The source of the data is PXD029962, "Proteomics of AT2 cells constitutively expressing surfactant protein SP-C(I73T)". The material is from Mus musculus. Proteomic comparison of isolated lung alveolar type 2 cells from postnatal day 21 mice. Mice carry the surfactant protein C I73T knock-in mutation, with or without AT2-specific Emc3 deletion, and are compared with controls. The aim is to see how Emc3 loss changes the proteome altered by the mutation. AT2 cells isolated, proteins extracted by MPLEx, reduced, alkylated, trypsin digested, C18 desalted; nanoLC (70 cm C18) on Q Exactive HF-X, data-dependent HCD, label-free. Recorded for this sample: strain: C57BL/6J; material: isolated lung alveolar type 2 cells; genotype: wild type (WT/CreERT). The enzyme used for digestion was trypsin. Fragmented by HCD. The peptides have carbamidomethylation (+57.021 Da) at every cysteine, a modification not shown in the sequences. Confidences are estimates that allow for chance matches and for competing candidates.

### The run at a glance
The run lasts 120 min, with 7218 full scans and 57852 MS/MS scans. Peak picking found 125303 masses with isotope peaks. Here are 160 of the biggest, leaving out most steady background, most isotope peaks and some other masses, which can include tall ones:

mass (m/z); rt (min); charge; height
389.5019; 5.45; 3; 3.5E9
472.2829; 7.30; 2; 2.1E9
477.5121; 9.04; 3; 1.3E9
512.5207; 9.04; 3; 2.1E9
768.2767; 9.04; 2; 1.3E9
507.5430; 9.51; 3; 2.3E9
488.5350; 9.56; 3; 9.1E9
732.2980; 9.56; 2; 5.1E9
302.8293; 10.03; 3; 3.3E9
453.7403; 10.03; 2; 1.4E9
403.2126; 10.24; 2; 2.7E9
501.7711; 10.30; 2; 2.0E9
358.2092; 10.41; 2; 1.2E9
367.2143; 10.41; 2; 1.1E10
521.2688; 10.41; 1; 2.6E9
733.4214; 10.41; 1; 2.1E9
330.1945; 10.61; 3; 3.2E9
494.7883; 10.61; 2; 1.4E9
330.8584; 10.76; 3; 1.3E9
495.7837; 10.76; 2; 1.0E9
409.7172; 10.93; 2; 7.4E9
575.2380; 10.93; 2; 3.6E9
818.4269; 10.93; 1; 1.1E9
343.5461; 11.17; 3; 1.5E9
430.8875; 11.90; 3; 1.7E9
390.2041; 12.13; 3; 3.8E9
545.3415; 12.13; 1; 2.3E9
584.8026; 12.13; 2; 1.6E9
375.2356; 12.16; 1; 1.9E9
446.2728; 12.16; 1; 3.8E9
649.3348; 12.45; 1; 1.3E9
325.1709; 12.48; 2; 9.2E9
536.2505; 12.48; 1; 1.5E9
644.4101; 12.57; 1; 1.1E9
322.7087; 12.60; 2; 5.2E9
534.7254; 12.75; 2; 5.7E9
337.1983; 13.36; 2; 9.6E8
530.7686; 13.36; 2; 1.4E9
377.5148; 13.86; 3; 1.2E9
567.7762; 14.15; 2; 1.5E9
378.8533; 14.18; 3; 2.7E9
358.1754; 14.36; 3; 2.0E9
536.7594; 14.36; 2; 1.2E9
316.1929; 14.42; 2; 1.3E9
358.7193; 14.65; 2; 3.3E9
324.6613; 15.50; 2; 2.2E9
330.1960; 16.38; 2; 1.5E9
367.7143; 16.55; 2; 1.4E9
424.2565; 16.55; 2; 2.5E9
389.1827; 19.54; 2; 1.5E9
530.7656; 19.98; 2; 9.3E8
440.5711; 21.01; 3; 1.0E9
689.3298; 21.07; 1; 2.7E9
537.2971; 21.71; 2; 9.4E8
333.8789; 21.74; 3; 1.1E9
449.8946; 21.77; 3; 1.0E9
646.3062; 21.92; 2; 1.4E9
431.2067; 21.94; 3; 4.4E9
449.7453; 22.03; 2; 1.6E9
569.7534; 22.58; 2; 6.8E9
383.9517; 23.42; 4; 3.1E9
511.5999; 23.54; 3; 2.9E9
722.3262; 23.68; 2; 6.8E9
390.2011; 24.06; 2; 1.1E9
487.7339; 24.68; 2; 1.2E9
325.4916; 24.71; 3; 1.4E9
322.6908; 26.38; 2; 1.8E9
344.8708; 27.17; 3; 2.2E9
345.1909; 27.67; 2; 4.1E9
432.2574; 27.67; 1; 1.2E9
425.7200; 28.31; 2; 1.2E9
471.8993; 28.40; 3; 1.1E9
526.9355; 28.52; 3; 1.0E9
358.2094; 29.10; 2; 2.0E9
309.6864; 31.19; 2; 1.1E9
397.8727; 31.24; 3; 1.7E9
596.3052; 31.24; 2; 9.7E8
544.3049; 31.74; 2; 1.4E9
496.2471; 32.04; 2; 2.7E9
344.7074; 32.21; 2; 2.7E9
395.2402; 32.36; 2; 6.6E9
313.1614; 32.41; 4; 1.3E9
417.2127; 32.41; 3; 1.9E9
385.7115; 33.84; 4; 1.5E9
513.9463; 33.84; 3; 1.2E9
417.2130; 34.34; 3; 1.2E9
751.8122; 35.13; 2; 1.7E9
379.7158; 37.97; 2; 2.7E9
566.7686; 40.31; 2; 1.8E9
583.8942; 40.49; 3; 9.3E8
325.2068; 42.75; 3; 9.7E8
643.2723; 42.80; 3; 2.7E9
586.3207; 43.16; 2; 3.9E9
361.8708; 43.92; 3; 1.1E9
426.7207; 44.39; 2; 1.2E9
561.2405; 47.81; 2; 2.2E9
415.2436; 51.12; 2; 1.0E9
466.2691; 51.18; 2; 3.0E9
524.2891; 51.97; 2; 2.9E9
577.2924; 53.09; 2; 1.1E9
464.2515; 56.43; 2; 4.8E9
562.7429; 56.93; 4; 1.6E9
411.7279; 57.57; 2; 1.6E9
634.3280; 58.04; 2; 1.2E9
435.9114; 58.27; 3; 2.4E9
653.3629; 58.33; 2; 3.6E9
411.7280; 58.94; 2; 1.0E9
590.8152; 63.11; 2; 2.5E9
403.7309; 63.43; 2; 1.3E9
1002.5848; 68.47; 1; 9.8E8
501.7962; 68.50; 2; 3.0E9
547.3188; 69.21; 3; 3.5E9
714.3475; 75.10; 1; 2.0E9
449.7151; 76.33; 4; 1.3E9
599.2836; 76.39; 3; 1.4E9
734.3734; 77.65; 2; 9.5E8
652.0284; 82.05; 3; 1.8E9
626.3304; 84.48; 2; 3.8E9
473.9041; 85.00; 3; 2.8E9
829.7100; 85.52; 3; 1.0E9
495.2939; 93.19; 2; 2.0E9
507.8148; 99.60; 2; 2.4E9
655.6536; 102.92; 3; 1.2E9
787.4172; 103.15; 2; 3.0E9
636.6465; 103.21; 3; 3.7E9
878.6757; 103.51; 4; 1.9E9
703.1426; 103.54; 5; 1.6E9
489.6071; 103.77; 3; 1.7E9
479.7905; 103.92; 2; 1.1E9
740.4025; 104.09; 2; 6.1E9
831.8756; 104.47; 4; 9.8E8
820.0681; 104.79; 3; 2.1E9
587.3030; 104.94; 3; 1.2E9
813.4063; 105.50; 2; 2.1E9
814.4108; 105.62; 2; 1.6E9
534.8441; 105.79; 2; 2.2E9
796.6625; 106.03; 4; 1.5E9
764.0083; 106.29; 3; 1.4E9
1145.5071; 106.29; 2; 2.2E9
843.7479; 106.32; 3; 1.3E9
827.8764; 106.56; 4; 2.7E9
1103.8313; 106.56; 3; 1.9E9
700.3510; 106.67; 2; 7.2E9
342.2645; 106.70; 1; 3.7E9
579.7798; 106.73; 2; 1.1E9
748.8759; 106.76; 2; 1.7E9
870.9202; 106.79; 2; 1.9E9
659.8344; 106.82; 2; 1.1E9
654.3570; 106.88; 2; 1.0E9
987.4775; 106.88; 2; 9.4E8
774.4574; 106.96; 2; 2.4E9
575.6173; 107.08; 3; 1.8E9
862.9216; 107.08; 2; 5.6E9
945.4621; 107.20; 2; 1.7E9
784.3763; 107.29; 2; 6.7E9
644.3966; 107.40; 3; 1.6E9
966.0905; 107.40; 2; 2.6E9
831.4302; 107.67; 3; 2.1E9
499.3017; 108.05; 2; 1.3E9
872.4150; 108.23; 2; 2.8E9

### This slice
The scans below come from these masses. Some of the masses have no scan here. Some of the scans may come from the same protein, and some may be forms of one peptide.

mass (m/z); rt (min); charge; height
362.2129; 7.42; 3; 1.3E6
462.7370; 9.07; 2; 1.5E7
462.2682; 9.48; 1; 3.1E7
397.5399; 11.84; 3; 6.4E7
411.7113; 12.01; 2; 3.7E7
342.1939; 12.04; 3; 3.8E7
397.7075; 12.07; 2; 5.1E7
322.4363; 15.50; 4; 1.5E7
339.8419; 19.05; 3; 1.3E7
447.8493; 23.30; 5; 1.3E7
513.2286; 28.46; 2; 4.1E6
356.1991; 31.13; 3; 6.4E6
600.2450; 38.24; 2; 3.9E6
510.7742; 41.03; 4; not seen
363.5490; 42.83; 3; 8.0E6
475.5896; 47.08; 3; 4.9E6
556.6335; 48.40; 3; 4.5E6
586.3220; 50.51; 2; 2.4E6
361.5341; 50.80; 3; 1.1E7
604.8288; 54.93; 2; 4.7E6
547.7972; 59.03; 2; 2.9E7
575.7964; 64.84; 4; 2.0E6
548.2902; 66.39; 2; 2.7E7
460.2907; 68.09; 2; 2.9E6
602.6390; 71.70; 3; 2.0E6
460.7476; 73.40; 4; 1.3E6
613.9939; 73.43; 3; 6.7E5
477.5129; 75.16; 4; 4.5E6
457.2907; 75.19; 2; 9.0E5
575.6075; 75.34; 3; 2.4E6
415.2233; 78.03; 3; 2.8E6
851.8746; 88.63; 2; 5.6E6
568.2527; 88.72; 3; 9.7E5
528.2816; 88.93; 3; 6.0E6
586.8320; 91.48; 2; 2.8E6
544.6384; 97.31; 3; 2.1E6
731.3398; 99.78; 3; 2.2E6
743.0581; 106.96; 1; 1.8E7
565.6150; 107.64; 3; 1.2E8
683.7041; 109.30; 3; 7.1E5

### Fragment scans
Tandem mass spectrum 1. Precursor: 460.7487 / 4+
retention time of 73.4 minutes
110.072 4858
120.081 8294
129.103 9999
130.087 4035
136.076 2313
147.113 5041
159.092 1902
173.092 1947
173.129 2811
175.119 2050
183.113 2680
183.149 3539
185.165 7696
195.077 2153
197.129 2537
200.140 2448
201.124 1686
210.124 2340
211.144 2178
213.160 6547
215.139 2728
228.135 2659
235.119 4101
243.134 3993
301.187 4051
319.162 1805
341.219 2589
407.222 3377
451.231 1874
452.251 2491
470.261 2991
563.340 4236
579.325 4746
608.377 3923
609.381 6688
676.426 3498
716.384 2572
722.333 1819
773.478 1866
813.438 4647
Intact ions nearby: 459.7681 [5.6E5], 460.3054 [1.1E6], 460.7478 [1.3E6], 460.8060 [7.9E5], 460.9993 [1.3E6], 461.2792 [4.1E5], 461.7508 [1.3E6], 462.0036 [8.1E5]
Best candidate: QVIEVLETDPHFREK (0.99)
Protein: Nucleobindin-2 (Nucb2, P81117)
Fragment matches: 110.072 -> Imm-H, 120.081 -> Imm-F, 129.103 -> y1-H2O, 130.087 -> y1-NH3, 147.113 -> y1, 200.140 -> a2, 210.124 -> b2-H2O, 228.135 -> b2, 341.219 -> b3, 407.222 -> y6^2+, 452.251 -> b4-H2O, 470.261 -> b4, 579.325 -> y4, 716.384 -> y5, 813.438 -> y6

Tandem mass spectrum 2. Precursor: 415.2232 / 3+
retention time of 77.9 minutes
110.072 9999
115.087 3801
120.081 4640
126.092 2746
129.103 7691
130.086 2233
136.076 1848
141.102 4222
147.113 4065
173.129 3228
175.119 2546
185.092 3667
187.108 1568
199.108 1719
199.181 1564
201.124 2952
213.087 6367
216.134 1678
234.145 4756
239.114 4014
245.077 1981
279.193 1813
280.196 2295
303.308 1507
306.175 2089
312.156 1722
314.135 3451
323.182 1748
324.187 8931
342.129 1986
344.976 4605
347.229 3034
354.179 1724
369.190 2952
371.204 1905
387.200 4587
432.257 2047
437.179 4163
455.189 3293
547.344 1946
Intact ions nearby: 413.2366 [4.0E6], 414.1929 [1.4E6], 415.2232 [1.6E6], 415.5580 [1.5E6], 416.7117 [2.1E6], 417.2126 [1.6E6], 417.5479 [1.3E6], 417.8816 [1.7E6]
Best candidate: HTESLESLLSK (0.99)
Protein: Cytoskeleton-associated protein 4 (Ckap4, Q8BMK4)
Fragment matches: 110.072 -> Imm-H, 129.103 -> y1-H2O, 130.086 -> y1-NH3, 147.113 -> y1, 216.134 -> y2-H2O, 234.145 -> y2, 239.114 -> b2, 347.229 -> y3, 437.179 -> b4-H2O, 455.189 -> b4, 547.344 -> y5

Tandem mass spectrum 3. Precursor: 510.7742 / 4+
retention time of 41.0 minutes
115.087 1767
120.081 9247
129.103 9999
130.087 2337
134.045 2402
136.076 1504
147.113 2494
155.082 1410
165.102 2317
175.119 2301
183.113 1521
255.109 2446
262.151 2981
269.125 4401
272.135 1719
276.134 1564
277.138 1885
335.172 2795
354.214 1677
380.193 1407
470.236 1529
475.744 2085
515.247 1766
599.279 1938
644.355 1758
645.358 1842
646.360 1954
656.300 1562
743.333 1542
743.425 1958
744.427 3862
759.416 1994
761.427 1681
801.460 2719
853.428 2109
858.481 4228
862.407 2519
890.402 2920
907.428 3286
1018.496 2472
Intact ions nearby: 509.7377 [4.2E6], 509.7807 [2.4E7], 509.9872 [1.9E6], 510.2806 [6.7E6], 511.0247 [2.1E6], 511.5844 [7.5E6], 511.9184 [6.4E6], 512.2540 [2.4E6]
Best candidate: none found

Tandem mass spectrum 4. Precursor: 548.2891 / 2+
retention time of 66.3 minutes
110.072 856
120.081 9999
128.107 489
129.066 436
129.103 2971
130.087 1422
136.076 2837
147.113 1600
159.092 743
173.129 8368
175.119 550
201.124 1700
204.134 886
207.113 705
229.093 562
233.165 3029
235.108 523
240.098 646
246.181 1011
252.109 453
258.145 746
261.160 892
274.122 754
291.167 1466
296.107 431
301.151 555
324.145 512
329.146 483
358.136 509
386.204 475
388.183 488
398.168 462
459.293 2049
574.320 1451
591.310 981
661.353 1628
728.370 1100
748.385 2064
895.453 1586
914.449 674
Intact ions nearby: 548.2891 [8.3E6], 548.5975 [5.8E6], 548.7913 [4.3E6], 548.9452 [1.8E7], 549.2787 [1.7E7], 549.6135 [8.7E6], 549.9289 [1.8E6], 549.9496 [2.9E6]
Best candidate: SLFSSN[Deamidated]GGVVK (0.99)
Protein: Polypyrimidine tract-binding protein 1 (Ptbp1, P17225)
Fragment matches: 120.081 -> Imm-F, 129.103 -> y1-H2O, 130.087 -> y1-NH3, 147.113 -> y1, 173.129 -> a2, 201.124 -> b2, 207.113 -> int. FS-CO, 233.165 -> int. LF-CO, 235.108 -> int. FS, 246.181 -> y2, 261.160 -> int. LF, 329.146 -> int. N[Deamidated]GGV, 459.293 -> y5, 574.320 -> y6, 661.353 -> y7, 748.385 -> y8, 895.453 -> y9

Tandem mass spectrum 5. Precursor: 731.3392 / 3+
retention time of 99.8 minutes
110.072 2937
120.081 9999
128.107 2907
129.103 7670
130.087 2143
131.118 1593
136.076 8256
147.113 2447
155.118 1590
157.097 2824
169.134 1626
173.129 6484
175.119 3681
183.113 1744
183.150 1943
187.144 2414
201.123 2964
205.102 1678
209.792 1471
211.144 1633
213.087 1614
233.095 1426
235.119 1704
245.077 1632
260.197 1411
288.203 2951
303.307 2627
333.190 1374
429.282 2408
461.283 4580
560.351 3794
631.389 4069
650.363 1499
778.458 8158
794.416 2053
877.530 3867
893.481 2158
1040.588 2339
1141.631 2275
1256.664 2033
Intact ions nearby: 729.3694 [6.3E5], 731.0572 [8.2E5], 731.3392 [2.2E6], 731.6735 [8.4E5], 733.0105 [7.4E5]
Best candidate: VTMNDEDMDTYVFAVGTRK (0.99)
Protein: PAT complex subunit CCDC47 (Ccdc47, Q9D024)
Fragment matches: 120.081 -> Imm-F, 129.103 -> y1-H2O, 130.087 -> y1-NH3, 136.076 -> Imm-Y, 147.113 -> y1, 157.097 -> int. VG, 173.129 -> a2, 183.113 -> b2-H2O, 201.123 -> b2, 205.102 -> int. TM-CO, 233.095 -> int. TM, 245.077 -> int. DE, 461.283 -> y4, 560.351 -> y5, 631.389 -> y6, 778.458 -> y7, 877.530 -> y8, 1040.588 -> y9, 1141.631 -> y10, 1256.664 -> y11

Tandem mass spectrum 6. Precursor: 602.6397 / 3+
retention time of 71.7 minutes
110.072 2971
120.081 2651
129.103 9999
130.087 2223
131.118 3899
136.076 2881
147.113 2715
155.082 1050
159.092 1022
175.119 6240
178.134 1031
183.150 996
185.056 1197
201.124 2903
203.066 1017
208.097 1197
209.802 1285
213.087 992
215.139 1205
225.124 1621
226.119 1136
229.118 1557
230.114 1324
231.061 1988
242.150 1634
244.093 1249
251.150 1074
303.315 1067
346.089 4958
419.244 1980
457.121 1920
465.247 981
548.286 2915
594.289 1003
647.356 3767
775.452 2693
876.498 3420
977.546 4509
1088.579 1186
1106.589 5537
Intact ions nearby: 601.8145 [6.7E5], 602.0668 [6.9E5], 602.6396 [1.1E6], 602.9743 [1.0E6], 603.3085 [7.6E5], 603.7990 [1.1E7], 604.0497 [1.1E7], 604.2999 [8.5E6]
Best candidate: LQDDDIETTKVEMLR (0.99)
Protein: Nuclear pore complex protein Nup85 (Nup85, Q8R480)
Fragment matches: 175.119 -> y1, 225.124 -> b2-NH3, 242.150 -> b2, 346.089 -> int. DDD, 419.244 -> y3, 548.286 -> y4, 647.356 -> y5, 775.452 -> y6, 876.498 -> y7, 977.546 -> y8, 1088.579 -> y9-H2O, 1106.589 -> y9

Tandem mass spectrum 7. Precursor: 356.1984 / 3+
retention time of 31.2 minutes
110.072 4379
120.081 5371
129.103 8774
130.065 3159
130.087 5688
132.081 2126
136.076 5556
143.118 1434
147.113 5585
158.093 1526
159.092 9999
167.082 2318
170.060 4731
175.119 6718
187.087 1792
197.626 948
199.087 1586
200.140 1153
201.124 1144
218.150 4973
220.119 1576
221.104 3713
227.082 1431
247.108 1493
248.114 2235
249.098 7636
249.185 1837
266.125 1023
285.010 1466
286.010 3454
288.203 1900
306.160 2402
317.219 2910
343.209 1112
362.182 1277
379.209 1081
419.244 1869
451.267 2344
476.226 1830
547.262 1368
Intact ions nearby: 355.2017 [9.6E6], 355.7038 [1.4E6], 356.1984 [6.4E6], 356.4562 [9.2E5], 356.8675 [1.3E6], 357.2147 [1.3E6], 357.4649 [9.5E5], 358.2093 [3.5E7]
Best candidate: QHINAWVAK (0.99)
Protein: NK13 (Serpinb6b, O08804)
Fragment matches: 110.072 -> Imm-H, 129.103 -> y1-H2O, 130.087 -> y1-NH3, 147.113 -> y1, 159.092 -> Imm-W, 200.140 -> y2-H2O, 201.124 -> y2-NH3, 218.150 -> y2, 248.114 -> b2-H2O, 249.098 -> b2-NH3, 266.125 -> b2, 317.219 -> y3, 362.182 -> b3-NH3, 379.209 -> b3, 476.226 -> b4-NH3, 547.262 -> b5-NH3

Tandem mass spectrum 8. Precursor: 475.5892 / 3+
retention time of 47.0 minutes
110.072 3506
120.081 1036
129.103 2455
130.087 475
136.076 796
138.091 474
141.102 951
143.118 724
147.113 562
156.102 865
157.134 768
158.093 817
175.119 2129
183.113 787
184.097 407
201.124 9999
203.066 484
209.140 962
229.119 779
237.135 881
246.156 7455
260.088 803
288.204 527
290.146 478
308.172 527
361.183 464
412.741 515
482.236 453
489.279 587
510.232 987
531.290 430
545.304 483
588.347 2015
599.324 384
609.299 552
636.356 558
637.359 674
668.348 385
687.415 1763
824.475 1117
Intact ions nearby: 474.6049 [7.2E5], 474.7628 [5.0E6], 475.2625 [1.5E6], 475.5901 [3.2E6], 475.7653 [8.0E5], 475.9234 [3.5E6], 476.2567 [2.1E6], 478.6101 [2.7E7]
Best candidate: DLSDGIHVVKDAR (0.99)
Protein: Cytoskeleton-associated protein 4 (Ckap4, Q8BMK4)
Fragment matches: 110.072 -> Imm-H, 158.093 -> y1-NH3, 175.119 -> y1, 201.124 -> a2, 203.066 -> int. SD, 209.140 -> int. HV-CO, 229.119 -> b2, 237.135 -> int. HV, 246.156 -> y2, 260.088 -> int. SDG, 308.172 -> int. GIH, 361.183 -> y3, 412.741 -> y7^2+, 489.279 -> y4, 588.347 -> y5, 687.415 -> y6, 824.475 -> y7

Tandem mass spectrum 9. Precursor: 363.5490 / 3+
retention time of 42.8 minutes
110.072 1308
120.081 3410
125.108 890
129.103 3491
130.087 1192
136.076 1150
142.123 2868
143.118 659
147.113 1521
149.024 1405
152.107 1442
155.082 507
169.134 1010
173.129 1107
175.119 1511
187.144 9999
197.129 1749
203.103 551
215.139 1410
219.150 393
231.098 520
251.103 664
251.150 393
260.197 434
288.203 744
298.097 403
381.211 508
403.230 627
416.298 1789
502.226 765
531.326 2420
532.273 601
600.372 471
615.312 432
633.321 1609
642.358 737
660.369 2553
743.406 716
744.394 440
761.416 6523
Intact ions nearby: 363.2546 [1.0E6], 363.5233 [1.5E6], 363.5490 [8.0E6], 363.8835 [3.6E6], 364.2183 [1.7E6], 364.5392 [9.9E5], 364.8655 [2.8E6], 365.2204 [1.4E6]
Best candidate: LTLTEDRLK (0.99)
Protein: POC1 centriolar protein homolog A (Poc1a, Q8JZX3)
Fragment matches: 129.103 -> y1-H2O, 130.087 -> y1-NH3, 147.113 -> y1, 187.144 -> a2, 197.129 -> b2-H2O, 203.103 -> int. TE-CO, 215.139 -> b2, 231.098 -> int. TE, 260.197 -> y2, 381.211 -> y6^2+, 416.298 -> y3, 502.226 -> int. TEDR, 531.326 -> y4, 642.358 -> y5-H2O, 660.369 -> y5, 743.406 -> y6-H2O, 744.394 -> y6-NH3, 761.416 -> y6

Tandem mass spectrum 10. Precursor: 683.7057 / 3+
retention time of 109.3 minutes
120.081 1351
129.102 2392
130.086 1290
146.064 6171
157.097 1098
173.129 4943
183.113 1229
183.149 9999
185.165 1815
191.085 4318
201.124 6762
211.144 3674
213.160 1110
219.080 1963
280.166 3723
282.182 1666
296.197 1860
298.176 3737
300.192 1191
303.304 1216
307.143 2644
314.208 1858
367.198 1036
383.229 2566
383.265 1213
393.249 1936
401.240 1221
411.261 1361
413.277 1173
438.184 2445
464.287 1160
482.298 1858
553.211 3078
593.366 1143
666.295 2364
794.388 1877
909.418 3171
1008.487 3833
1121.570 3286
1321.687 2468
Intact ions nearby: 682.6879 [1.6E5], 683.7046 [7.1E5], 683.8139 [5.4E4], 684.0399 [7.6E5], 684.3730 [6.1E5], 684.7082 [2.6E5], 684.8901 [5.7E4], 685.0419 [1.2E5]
Best candidate: MSPLSIVTVLVDKIDMCK (0.90)
Protein: Acyl-coenzyme A thioesterase 9, mitochondrial (Acot9, Q9R0X4)
Fragment matches: 129.102 -> y1-H2O, 130.086 -> y1-NH3, 191.085 -> a2, 219.080 -> b2, 280.166 -> int. SPL-H2O, 282.182 -> int. SIV-H2O, 296.197 -> int. LSI-H2O, 298.176 -> int. SPL, 300.192 -> int. SIV, 307.143 -> y2, 314.208 -> int. LSI, 401.240 -> int. SIVT, 411.261 -> int. PLSI, 413.277 -> int. LSIV, 438.184 -> y3, 553.211 -> y4, 666.295 -> y5, 794.388 -> y6, 909.418 -> y7, 1008.487 -> y8, 1121.570 -> y9, 1321.687 -> y11

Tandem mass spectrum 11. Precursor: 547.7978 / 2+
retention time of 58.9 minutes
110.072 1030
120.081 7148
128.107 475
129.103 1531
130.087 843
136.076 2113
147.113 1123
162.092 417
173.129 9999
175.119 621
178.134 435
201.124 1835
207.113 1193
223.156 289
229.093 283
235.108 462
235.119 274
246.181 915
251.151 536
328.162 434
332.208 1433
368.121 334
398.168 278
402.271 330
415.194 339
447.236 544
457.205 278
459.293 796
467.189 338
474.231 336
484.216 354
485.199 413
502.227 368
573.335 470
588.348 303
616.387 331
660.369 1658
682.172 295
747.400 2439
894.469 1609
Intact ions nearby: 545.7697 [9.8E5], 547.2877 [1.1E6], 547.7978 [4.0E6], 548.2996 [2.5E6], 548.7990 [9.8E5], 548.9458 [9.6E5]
Compared with scan 4, the neutral mass is about 0.98 Da lighter. The peaks in common include scan 4's b2, y1, y2 and y5. Shifted by that mass: scan 4's y6 to 573.335, y7 to 660.369, y8 to 747.400, y9 to 894.469.
Best candidate: SLFSSNGGVVK (0.99)
Protein: Polypyrimidine tract-binding protein 1 (Ptbp1, P17225)
Fragment matches: 120.081 -> Imm-F, 129.103 -> y1-H2O, 130.087 -> y1-NH3, 147.113 -> y1, 173.129 -> a2, 201.124 -> b2, 207.113 -> int. FS-CO, 229.093 -> int. NGG, 235.108 -> int. FS, 246.181 -> y2, 328.162 -> int. NGGV, 402.271 -> y4, 459.293 -> y5, 573.335 -> y6, 660.369 -> y7, 747.400 -> y8, 894.469 -> y9

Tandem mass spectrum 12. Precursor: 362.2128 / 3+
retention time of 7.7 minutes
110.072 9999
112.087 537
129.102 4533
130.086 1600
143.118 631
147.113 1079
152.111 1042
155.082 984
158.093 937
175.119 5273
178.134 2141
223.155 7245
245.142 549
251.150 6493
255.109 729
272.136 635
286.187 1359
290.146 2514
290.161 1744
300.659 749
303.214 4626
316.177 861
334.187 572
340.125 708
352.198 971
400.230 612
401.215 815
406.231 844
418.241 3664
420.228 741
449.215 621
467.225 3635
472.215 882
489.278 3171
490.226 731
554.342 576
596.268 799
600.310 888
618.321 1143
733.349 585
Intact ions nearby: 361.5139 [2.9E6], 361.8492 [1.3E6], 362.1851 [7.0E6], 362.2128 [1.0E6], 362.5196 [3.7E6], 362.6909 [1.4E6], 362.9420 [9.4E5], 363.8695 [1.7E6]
Best candidate: KPNKQADKR (0.98)
Protein: RNA ligase 1 (Rlig1, Q8BHN7)
Fragment matches: 112.087 -> Imm-R-NH3, 152.111 -> y2^2+, 158.093 -> y1-NH3, 175.119 -> y1, 245.142 -> y4^2+, 286.187 -> y2-NH3, 300.659 -> y5-NH3^2+, 303.214 -> y2, 400.230 -> y3-H2O, 401.215 -> y3-NH3, 418.241 -> y3, 489.278 -> y4, 600.310 -> y5-NH3

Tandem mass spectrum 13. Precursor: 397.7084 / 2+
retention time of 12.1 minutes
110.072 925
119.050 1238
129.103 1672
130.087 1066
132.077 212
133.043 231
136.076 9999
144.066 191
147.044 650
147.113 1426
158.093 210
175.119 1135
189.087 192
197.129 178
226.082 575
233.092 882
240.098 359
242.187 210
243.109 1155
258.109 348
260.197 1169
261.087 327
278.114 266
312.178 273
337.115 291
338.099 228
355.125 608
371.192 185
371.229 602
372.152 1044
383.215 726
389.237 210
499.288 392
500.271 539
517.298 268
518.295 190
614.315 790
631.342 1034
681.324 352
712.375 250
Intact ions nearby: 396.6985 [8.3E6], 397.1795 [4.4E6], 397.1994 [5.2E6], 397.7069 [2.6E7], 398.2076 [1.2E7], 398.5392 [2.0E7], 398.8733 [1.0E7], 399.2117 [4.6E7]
Best candidate: LSCTSVK (0.45)
Protein: Resistin-like alpha (Retnla, Q9EP95), if the peptide is right
Fragment matches: 129.103 -> y1-H2O, 130.087 -> y1-NH3, 133.043 -> Imm-C(cam), 147.113 -> y1, 681.324 -> y6

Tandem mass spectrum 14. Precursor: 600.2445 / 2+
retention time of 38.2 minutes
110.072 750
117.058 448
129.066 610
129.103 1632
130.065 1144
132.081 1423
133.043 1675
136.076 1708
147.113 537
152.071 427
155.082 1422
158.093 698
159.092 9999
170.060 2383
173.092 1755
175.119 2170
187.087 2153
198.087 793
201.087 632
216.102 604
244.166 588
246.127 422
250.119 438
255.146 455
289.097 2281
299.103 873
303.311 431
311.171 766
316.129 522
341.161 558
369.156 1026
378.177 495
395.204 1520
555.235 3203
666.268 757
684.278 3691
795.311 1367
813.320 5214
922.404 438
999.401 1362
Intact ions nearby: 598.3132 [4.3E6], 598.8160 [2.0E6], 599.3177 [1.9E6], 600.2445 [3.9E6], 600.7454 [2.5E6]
Best candidate: EAWEECGYR (0.99)
Protein: Uridine diphosphate glucose pyrophosphatase NUDT14 (Nudt14, Q9D142)
Fragment matches: 133.043 -> Imm-C(cam), 136.076 -> Imm-Y, 158.093 -> y1-NH3, 159.092 -> Imm-W, 173.092 -> a2, 175.119 -> y1, 201.087 -> b2, 316.129 -> int. WE, 369.156 -> b3-H2O, 378.177 -> y3-NH3, 395.204 -> y3, 555.235 -> y4, 666.268 -> y5-H2O, 684.278 -> y5, 795.311 -> y6-H2O, 813.320 -> y6, 999.401 -> y7

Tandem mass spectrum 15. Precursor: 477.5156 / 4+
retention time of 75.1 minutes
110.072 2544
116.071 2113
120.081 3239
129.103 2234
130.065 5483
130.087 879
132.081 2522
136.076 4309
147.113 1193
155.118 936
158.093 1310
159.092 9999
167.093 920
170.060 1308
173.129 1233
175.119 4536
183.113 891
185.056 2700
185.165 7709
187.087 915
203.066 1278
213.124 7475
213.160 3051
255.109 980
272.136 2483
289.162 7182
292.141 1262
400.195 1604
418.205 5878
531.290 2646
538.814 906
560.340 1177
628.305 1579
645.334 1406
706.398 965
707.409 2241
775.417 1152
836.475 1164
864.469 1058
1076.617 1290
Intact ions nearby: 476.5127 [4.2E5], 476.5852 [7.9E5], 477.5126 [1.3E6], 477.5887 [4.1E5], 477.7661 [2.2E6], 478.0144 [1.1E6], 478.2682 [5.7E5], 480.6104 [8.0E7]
Best candidate: LVLIRHGESAWNLENR (0.90)
Protein: Phosphoglycerate mutase 1 (Pgam1, Q9DBJ1)
Fragment matches: 110.072 -> Imm-H, 158.093 -> y1-NH3, 159.092 -> Imm-W, 175.119 -> y1, 185.165 -> a2, 213.160 -> b2, 272.136 -> y2-NH3, 289.162 -> y2, 400.195 -> y3-H2O, 418.205 -> y3, 531.290 -> y4, 538.814 -> b10^2+, 628.305 -> y5-NH3, 645.334 -> y5, 1076.617 -> b10

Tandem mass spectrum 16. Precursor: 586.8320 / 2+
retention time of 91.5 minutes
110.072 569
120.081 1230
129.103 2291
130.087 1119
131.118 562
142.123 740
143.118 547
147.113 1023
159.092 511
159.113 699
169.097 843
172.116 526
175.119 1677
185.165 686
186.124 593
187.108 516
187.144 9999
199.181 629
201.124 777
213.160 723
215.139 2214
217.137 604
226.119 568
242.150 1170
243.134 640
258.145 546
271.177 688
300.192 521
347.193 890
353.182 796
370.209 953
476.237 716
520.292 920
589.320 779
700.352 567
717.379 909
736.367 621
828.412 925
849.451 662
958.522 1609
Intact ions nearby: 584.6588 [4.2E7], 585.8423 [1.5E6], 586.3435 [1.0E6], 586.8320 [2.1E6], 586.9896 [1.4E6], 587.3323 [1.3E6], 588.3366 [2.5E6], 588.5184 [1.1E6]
Best candidate: TILQQLEAEK (0.99)
Protein: Thioredoxin domain-containing protein 6 (Nme9, A0A1L1SUL6)
Fragment matches: 129.103 -> y1-H2O, 130.087 -> y1-NH3, 147.113 -> y1, 187.144 -> a2, 215.139 -> b2, 242.150 -> int. LQ, 243.134 -> int. LE, 258.145 -> y2-H2O, 347.193 -> y3, 370.209 -> int. LQQ, 476.237 -> y4, 589.320 -> y5, 700.352 -> y6-NH3, 717.379 -> y6, 828.412 -> y7-NH3, 958.522 -> y8

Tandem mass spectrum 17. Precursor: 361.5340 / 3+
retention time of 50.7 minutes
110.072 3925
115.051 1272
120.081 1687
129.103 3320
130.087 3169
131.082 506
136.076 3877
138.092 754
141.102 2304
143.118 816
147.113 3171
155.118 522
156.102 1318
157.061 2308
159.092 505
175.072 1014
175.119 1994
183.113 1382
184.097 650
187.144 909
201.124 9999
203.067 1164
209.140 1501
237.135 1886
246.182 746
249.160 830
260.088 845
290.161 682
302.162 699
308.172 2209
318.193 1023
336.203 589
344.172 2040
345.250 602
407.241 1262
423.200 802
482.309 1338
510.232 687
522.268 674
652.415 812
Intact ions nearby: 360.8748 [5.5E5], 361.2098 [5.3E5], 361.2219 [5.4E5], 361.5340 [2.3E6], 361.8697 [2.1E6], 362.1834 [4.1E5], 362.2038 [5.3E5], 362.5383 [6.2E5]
Compared with scan 8, the neutral mass is about 342.17 Da lighter. Shifted by that mass: that scan's y4 to 147.113 (y1 here), y5 to 246.182 (y2 here), y6 to 345.250 (y3 here), y7 to 482.309 (y4 here).
Best candidate: DLSDGIHVVK (0.99)
Protein: Cytoskeleton-associated protein 4 (Ckap4, Q8BMK4)
Fragment matches: 110.072 -> Imm-H, 129.103 -> y1-H2O, 130.087 -> y1-NH3, 147.113 -> y1, 201.124 -> a2, 246.182 -> y2, 260.088 -> int. SDG, 308.172 -> int. GIH, 336.203 -> int. HVV, 345.250 -> y3, 407.241 -> int. GIHV, 423.200 -> int. DGIH, 482.309 -> y4, 652.415 -> y6

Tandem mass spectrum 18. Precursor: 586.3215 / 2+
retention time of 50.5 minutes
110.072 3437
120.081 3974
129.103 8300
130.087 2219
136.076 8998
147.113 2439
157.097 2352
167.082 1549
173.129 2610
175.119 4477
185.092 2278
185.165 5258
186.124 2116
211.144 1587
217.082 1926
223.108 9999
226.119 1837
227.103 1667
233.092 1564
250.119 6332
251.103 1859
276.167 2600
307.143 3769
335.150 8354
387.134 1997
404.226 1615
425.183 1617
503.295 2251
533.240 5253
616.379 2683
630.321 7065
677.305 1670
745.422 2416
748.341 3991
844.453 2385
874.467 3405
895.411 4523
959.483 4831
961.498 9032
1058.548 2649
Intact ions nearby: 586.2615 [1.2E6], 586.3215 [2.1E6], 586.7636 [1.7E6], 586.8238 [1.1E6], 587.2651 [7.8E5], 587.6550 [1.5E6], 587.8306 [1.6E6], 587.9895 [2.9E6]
Best candidate: LPSEELVQTR (0.99)
Protein: Krueppel-like factor 5 (Klf5, Q9Z0Z7)
Fragment matches: 175.119 -> y1, 211.144 -> b2, 276.167 -> y2, 404.226 -> y3, 503.295 -> y4, 616.379 -> y5, 745.422 -> y6, 874.467 -> y7, 961.498 -> y8, 1058.548 -> y9

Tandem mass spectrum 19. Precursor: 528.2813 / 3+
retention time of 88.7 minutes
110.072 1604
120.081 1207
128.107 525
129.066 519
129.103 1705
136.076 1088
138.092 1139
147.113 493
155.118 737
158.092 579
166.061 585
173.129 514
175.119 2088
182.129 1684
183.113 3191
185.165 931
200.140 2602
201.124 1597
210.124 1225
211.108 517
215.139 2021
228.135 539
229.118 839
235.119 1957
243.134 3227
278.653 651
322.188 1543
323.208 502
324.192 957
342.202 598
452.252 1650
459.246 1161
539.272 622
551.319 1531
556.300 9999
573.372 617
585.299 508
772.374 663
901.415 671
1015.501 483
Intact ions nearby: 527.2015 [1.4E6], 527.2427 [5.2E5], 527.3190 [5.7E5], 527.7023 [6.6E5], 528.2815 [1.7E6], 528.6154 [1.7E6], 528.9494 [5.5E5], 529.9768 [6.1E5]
Compared with scan 1, this peptide measures about 257.14 Da lighter. The peaks in common include scan 1's b2. Shifted by that mass, divided by the ion's charge: that scan's y4 to 322.188 (y2 here), y5 to 459.246 (y3 here), y6 to 556.300 (y4 here), y6^2+ to 278.653 (y4^2+ here).
Best candidate: QVIEVLETDPHFR (0.99)
Protein: Nucleobindin-2 (Nucb2, P81117)
Fragment matches: 110.072 -> Imm-H, 120.081 -> Imm-F, 158.092 -> y1-NH3, 175.119 -> y1, 200.140 -> a2, 201.124 -> int. EV-CO, 210.124 -> b2-H2O, 211.108 -> b2-NH3, 215.139 -> int. IE-CO, 228.135 -> b2, 229.118 -> int. EV, 235.119 -> int. PH, 243.134 -> int. IE, 278.653 -> y4^2+, 322.188 -> y2, 323.208 -> b3-H2O, 324.192 -> b3-NH3, 342.202 -> int. VIE, 452.252 -> b4-H2O, 459.246 -> y3, 539.272 -> y4-NH3, 551.319 -> b5-H2O, 556.300 -> y4, 772.374 -> y6, 901.415 -> y7

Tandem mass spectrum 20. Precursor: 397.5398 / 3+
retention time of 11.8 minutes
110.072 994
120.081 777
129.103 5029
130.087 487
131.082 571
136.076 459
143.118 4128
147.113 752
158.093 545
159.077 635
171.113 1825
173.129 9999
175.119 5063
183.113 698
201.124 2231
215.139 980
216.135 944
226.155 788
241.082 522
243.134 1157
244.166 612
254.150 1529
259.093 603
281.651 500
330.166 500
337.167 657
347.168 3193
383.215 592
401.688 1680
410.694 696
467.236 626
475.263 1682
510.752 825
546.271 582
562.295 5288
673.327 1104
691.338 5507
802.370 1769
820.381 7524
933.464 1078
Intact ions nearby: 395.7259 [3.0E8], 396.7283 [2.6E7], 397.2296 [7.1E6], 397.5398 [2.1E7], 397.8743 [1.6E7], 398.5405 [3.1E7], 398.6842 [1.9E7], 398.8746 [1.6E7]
Best candidate: VASLEESKGDR (0.99)
Protein: Cytoskeleton-associated protein 4 (Ckap4, Q8BMK4)
Fragment matches: 131.082 -> int. AS-CO, 143.118 -> a2, 158.093 -> y1-NH3, 159.077 -> int. AS, 171.113 -> b2, 173.129 -> int. SL-CO, 175.119 -> y1, 183.113 -> int. SL-H2O, 201.124 -> int. SL, 215.139 -> int. LE-CO, 216.135 -> int. SK, 241.082 -> int. EE-H2O, 243.134 -> int. LE, 259.093 -> int. EE, 281.651 -> y5^2+, 330.166 -> int. SLE, 337.167 -> y6-H2O^2+, 347.168 -> y3, 401.688 -> y7-H2O^2+, 410.694 -> y7^2+, 467.236 -> y8^2+, 475.263 -> y4, 510.752 -> y9^2+, 546.271 -> y10^2+, 562.295 -> y5, 673.327 -> y6-H2O, 691.338 -> y6, 802.370 -> y7-H2O, 820.381 -> y7, 933.464 -> y8

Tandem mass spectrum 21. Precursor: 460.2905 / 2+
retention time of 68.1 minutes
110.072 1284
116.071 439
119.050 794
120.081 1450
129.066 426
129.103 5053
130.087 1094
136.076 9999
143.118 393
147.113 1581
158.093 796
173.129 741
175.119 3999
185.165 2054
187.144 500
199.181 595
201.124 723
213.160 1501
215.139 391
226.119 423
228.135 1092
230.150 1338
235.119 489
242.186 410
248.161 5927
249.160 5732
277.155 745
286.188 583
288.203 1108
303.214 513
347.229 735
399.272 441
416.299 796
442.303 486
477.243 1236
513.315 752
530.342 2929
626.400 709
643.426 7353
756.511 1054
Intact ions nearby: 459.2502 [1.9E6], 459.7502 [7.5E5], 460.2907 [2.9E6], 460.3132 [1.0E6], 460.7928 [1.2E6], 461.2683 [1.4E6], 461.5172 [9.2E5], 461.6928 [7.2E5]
Best candidate: YIINLKR (0.98)
Protein: Small ribosomal subunit protein uS2 (Rpsa, P14206) (or a close relative)
Fragment matches: 136.076 -> Imm-Y, 158.093 -> y1-NH3, 175.119 -> y1, 228.135 -> int. IN, 242.186 -> int. LK, 249.160 -> a2, 277.155 -> b2, 286.188 -> y2-NH3, 303.214 -> y2, 399.272 -> y3-NH3, 416.299 -> y3, 513.315 -> y4-NH3, 530.342 -> y4, 626.400 -> y5-NH3, 643.426 -> y5, 756.511 -> y6

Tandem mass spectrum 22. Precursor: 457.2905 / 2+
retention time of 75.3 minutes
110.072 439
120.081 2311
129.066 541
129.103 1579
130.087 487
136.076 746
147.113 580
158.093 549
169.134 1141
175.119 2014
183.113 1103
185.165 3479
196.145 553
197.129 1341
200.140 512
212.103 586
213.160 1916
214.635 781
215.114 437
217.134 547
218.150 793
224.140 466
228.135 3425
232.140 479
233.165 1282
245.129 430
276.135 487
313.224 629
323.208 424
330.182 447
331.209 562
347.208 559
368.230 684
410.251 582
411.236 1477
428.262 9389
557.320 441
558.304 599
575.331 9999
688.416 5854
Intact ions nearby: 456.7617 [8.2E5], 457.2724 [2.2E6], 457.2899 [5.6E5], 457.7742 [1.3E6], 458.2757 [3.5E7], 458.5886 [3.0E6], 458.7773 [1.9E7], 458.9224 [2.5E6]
Best candidate: QLVLLEAK (0.80)
Protein: Centrosomal protein of 89 kDa (Cep89, Q9CZX2), if the peptide is right
Fragment matches: 129.103 -> y1-H2O, 130.087 -> y1-NH3, 147.113 -> y1, 200.140 -> y2-H2O, 218.150 -> y2, 224.140 -> b2-H2O, 313.224 -> a3, 323.208 -> b3-H2O
Further peaks fit a co-eluting peptide: AGVIFPVGR, 2+, precursor 458.28. Ions: 129.066 -> b2, 175.119 -> y1, 228.135 -> b3, 232.140 -> y2, 331.209 -> y3, 428.262 -> y4, 575.331 -> y5, 688.416 -> y6

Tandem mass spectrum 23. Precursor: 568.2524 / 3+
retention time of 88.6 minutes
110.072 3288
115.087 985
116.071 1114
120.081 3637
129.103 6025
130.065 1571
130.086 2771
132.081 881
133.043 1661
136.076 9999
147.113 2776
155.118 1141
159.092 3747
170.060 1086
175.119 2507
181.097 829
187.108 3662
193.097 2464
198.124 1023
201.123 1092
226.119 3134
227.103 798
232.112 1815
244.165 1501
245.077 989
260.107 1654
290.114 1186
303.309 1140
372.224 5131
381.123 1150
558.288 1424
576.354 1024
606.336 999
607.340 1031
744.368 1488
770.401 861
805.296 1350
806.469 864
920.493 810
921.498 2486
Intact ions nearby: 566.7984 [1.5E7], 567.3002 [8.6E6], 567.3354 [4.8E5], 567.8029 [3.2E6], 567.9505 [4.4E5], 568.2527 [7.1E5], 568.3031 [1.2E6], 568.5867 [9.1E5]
Best candidate: GYCVMQGYWGEPQK (0.90)
Protein: Medium-chain acyl-CoA ligase ACSF2, mitochondrial (Acsf2, Q8VCW8)
Fragment matches: 129.103 -> y1-H2O, 130.086 -> y1-NH3, 133.043 -> Imm-C(cam), 136.076 -> Imm-Y, 147.113 -> y1, 159.092 -> Imm-W, 193.097 -> a2, 372.224 -> y3, 381.123 -> b3, 558.288 -> y5, 744.368 -> y6

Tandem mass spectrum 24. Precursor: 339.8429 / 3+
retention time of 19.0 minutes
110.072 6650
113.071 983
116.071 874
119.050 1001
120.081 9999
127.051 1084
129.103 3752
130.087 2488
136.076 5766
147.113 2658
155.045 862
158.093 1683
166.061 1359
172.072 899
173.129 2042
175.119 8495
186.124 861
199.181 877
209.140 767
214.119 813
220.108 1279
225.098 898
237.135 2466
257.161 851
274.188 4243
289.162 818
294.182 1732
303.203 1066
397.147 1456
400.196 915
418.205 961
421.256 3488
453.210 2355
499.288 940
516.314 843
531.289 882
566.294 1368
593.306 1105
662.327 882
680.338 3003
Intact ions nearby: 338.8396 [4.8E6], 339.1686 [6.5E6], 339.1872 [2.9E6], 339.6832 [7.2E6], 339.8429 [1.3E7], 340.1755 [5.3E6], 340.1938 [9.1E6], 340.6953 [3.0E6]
Best candidate: TVHSGDFVR (0.99)
Protein: Peptidyl-prolyl cis-trans isomerase FKBP9 (Fkbp9, Q9Z247)
Fragment matches: 110.072 -> Imm-H, 120.081 -> Imm-F, 158.093 -> y1-NH3, 173.129 -> a2, 175.119 -> y1, 209.140 -> int. VH-CO, 225.098 -> int. HS, 237.135 -> int. VH, 257.161 -> y2-NH3, 274.188 -> y2, 397.147 -> int. HSGD, 400.196 -> y7-H2O^2+, 421.256 -> y3, 593.306 -> y5, 662.327 -> y6-H2O, 680.338 -> y6

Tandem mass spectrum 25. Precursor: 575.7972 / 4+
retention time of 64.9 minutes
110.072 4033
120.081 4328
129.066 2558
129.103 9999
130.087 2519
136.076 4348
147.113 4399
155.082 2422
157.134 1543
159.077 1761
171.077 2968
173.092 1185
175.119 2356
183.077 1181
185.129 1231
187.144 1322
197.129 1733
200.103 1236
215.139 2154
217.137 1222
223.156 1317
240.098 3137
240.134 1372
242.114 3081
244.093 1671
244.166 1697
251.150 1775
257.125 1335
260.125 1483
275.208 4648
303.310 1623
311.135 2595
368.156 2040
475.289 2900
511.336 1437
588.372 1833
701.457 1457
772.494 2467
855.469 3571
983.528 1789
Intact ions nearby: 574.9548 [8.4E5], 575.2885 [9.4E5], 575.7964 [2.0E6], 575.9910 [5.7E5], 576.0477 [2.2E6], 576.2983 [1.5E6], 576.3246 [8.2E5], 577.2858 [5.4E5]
Best candidate: LTNENMEITSALQSEQHVKK (0.90)
Protein: Golgin subfamily A member 2 (Golga2, Q921M4)
Fragment matches: 110.072 -> Imm-H, 129.103 -> y1-H2O, 130.087 -> y1-NH3, 147.113 -> y1, 187.144 -> a2, 197.129 -> b2-H2O, 215.139 -> b2, 242.114 -> int. TSA-H2O, 260.125 -> int. TSA, 275.208 -> y2, 511.336 -> y4, 855.469 -> y7, 983.528 -> y8
Further peaks fit a co-eluting peptide: EAQQQQLQALIAEKK, 3+, precursor 575.99. Ions: 475.289 -> y4, 588.372 -> y5, 701.457 -> y6, 772.494 -> y7

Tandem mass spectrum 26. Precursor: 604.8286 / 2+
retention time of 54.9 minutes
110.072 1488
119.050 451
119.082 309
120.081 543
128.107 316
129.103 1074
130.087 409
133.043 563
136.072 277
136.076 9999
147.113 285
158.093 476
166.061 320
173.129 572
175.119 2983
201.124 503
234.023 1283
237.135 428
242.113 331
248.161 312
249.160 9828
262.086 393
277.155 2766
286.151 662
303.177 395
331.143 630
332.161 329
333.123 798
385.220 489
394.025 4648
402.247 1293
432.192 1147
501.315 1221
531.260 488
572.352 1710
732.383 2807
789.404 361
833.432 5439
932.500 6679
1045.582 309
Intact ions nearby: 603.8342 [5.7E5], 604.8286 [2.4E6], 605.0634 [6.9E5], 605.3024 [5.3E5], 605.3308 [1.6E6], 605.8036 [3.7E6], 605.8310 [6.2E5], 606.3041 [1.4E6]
Best candidate: YIVTCAVVQR (0.99)
Protein: Dynein light chain Tctex-type 3 (Dynlt3, P56387)
Fragment matches: 133.043 -> Imm-C(cam), 136.076 -> Imm-Y, 158.093 -> y1-NH3, 173.129 -> int. VT-CO, 175.119 -> y1, 201.124 -> int. VT, 249.160 -> a2, 262.086 -> int. TC, 277.155 -> b2, 286.151 -> y2-NH3, 303.177 -> y2, 331.143 -> int. CAV, 333.123 -> int. TCA, 385.220 -> y3-NH3, 402.247 -> y3, 432.192 -> int. VTCA, 501.315 -> y4, 572.352 -> y5, 732.383 -> y6, 789.404 -> b7-H2O, 833.432 -> y7, 932.500 -> y8, 1045.582 -> y9

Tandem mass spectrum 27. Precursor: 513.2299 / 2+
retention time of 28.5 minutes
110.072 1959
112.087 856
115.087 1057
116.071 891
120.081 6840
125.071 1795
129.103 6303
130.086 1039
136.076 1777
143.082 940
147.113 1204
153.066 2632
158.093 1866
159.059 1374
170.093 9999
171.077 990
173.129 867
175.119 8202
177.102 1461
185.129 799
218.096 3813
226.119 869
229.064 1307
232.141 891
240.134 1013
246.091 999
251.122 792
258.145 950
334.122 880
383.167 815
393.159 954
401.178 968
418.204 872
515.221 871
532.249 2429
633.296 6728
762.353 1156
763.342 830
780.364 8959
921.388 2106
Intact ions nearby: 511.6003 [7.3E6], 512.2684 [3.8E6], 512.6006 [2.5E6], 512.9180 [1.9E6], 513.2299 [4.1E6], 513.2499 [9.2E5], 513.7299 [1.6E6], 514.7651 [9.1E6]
Best candidate: NMFTNQDR (0.99)
Protein: Peptidyl-prolyl cis-trans isomerase FKBP9 (Fkbp9, Q9Z247)
Fragment matches: 112.087 -> Imm-R-NH3, 120.081 -> Imm-F, 158.093 -> y1-NH3, 175.119 -> y1, 218.096 -> a2, 229.064 -> b2-NH3, 246.091 -> b2, 393.159 -> b3, 401.178 -> y3-NH3, 418.204 -> y3, 515.221 -> y4-NH3, 532.249 -> y4, 633.296 -> y5, 762.353 -> y6-H2O, 763.342 -> y6-NH3, 780.364 -> y6

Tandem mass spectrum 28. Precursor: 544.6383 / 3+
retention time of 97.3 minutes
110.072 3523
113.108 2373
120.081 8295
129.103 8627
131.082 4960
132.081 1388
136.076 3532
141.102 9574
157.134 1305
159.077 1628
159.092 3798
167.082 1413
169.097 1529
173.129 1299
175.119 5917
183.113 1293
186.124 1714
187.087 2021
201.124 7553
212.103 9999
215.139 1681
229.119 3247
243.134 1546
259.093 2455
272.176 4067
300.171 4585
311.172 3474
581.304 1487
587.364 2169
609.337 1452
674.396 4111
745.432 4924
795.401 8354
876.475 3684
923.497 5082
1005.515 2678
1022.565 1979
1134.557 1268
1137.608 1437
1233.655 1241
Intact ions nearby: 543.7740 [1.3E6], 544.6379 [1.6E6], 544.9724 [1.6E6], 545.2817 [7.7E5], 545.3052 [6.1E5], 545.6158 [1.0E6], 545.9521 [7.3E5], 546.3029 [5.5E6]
Best candidate: IWVPNVKGESTVFR (0.99)
Protein: POC1 centriolar protein homolog A (Poc1a, Q8JZX3)
Fragment matches: 120.081 -> Imm-F, 159.092 -> Imm-W, 175.119 -> y1, 272.176 -> a2, 300.171 -> b2, 311.172 -> int. VPN, 609.337 -> y5, 795.401 -> y7, 923.497 -> y8, 1022.565 -> y9, 1233.655 -> y11

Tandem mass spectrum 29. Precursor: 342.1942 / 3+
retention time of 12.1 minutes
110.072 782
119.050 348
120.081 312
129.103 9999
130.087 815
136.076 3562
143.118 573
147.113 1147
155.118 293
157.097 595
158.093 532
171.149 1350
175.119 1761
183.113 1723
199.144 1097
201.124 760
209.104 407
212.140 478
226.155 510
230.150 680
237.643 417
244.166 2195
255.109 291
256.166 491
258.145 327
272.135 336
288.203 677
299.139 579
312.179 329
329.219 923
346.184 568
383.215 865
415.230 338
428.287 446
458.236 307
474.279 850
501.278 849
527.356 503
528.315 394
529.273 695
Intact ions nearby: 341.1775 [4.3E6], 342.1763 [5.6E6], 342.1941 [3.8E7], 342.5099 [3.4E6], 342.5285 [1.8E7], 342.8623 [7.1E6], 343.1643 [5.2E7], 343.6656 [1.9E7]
Best candidate: DRVSAIAHR (0.90)
Protein: Glycerophosphodiester phosphodiesterase 1 (Gde1, Q9JL56)
Fragment matches: 110.072 -> Imm-H, 158.093 -> y1-NH3, 175.119 -> y1, 255.109 -> b2-NH3, 272.135 -> b2, 312.179 -> y2, 383.215 -> y3, 458.236 -> b4, 501.278 -> a5, 529.273 -> b5

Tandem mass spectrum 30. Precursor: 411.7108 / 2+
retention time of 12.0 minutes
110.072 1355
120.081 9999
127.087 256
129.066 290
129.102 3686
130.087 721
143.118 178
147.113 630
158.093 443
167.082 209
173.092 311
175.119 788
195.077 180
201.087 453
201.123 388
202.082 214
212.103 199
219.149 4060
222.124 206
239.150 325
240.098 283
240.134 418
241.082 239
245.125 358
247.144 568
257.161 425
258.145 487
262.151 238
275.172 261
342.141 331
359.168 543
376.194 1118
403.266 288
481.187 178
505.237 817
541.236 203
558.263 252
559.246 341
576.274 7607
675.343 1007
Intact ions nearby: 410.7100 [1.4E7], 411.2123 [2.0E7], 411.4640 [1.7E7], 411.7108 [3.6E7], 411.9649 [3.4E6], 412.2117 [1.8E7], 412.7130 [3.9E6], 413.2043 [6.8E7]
Best candidate: FVAENSR (0.99)
Protein: Queuosine 5'-phosphate N-glycosylase/hydrolase (QNG1, G3X8U3)
Fragment matches: 120.081 -> Imm-F, 158.093 -> y1-NH3, 173.092 -> int. AE-CO, 175.119 -> y1, 201.087 -> int. AE, 202.082 -> int. NS, 219.149 -> a2, 245.125 -> y2-NH3, 247.144 -> b2, 262.151 -> y2, 359.168 -> y3-NH3, 376.194 -> y3, 505.237 -> y4, 558.263 -> y5-H2O, 559.246 -> y5-NH3, 576.274 -> y5, 675.343 -> y6

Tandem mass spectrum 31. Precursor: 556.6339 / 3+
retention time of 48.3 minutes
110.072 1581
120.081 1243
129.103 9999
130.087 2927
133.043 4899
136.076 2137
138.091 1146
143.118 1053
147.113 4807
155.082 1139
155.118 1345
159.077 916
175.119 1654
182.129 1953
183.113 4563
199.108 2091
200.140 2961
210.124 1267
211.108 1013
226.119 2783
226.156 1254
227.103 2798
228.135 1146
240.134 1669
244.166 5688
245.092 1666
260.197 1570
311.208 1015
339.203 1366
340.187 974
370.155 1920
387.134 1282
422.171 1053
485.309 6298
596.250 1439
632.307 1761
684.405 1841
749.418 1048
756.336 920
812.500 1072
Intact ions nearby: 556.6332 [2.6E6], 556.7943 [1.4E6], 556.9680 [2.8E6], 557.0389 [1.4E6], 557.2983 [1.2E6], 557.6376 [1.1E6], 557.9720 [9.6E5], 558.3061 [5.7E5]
Best candidate: QVCPELEKAQPGALK (0.90)
Protein: Medium-chain acyl-CoA ligase ACSF2, mitochondrial (Acsf2, Q8VCW8)
Fragment matches: 129.103 -> y1-H2O, 130.087 -> y1-NH3, 133.043 -> Imm-C(cam), 147.113 -> y1, 200.140 -> a2, 210.124 -> b2-H2O, 211.108 -> b2-NH3, 226.119 -> int. PGA, 228.135 -> b2, 260.197 -> y2, 339.203 -> int. PGAL, 340.187 -> int. PEL, 370.155 -> b3-H2O, 387.134 -> int. CPE, 485.309 -> y5, 596.250 -> b5-H2O, 632.307 -> b11-NH3^2+, 684.405 -> y7, 812.500 -> y8

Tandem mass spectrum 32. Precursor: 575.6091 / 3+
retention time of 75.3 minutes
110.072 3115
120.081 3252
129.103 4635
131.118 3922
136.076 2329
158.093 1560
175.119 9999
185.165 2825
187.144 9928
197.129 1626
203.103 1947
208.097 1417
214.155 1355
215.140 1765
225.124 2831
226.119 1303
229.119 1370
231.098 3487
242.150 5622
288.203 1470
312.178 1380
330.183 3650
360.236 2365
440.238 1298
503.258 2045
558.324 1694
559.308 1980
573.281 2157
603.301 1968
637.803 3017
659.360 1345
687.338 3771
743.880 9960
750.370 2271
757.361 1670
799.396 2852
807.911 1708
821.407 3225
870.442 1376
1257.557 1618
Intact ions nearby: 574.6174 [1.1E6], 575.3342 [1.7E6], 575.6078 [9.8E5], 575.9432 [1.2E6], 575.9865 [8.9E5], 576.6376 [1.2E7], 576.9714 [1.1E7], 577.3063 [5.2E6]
Best candidate: TLTEAEMQAFYQHR (0.99)
Protein: Thioredoxin domain-containing protein 6 (Nme9, A0A1L1SUL6)
Fragment matches: 110.072 -> Imm-H, 120.081 -> Imm-F, 136.076 -> Imm-Y, 158.093 -> y1-NH3, 175.119 -> y1, 187.144 -> a2, 197.129 -> b2-H2O, 215.140 -> b2, 312.178 -> y2, 440.238 -> y3, 603.301 -> y4, 750.370 -> y5, 821.407 -> y6

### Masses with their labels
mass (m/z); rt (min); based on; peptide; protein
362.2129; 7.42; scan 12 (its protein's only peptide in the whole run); KPNKQADKR; Rlig1 (rests on one peptide)
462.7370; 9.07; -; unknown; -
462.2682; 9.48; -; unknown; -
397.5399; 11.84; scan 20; VASLEESKGDR; Ckap4
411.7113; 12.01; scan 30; FVAENSR; QNG1
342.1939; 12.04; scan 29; DRVSAIAHR; Gde1
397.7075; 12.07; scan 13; LSCTSVK (only a guess); Retnla, if the peptide is right
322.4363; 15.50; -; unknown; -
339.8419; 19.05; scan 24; TVHSGDFVR; Fkbp9
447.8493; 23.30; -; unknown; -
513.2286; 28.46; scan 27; NMFTNQDR; Fkbp9
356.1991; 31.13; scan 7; QHINAWVAK; Serpinb6b
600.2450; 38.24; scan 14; EAWEECGYR; Nudt14
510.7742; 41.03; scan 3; unknown; -
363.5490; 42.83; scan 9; LTLTEDRLK; Poc1a
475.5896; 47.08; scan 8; DLSDGIHVVKDAR; Ckap4
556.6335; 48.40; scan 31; QVCPELEKAQPGALK; Acsf2
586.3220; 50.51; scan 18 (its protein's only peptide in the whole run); LPSEELVQTR; Klf5 (rests on one peptide)
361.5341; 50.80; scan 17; DLSDGIHVVK; Ckap4
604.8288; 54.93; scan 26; YIVTCAVVQR; Dynlt3
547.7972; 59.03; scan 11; SLFSSNGGVVK; Ptbp1
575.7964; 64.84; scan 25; LTNENMEITSALQSEQHVKK; Golga2
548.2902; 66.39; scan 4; SLFSSN[Deamidated]GGVVK; Ptbp1
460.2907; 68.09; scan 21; YIINLKR; Rpsa (or a close relative)
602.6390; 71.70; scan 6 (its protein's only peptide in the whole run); LQDDDIETTKVEMLR; Nup85 (rests on one peptide)
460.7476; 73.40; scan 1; QVIEVLETDPHFREK; Nucb2
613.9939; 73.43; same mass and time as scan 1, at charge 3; QVIEVLETDPHFREK; Nucb2
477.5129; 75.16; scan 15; LVLIRHGESAWNLENR; Pgam1
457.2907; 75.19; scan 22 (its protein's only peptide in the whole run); QLVLLEAK (uncertain); Cep89, if the peptide is right (rests on one peptide)
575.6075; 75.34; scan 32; TLTEAEMQAFYQHR; Nme9
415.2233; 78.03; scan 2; HTESLESLLSK; Ckap4
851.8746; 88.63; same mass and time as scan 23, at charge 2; GYCVMQGYWGEPQK; Acsf2
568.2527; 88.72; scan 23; GYCVMQGYWGEPQK; Acsf2
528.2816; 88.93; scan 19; QVIEVLETDPHFR; Nucb2
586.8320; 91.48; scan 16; TILQQLEAEK; Nme9
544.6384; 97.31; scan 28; IWVPNVKGESTVFR; Poc1a
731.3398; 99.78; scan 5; VTMNDEDMDTYVFAVGTRK; Ccdc47
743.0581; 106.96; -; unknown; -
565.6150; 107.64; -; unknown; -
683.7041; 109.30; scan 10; MSPLSIVTVLVDKIDMCK; Acot9

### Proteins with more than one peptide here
- Scans 1 and 19: 2 peptides of Nucleobindin-2 (Nucb2, P81117). These scans cover residues 60-74 of its 420 residues.
- Scans 2, 8, 17 and 20: 4 peptides of Cytoskeleton-associated protein 4 (Ckap4, Q8BMK4). These scans cover residues 193-205, 252-262 and 410-420 of its 575 residues.
- Scans 9 and 28: 2 peptides of POC1 centriolar protein homolog A (Poc1a, Q8JZX3). These scans cover residues 87-100 and 382-390 of its 405 residues.
- Scans 16 and 32: 2 peptides of Thioredoxin domain-containing protein 6 (Nme9, A0A1L1SUL6). These scans cover residues 108-117 and 196-209 of its 329 residues.
- Scans 23 and 31: 2 peptides of Medium-chain acyl-CoA ligase ACSF2, mitochondrial (Acsf2, Q8VCW8). These scans cover residues 192-206 and 465-478 of its 615 residues.
- Scans 24 and 27: 2 peptides of Peptidyl-prolyl cis-trans isomerase FKBP9 (Fkbp9, Q9Z247). These scans cover residues 50-58 and 540-547 of its 570 residues.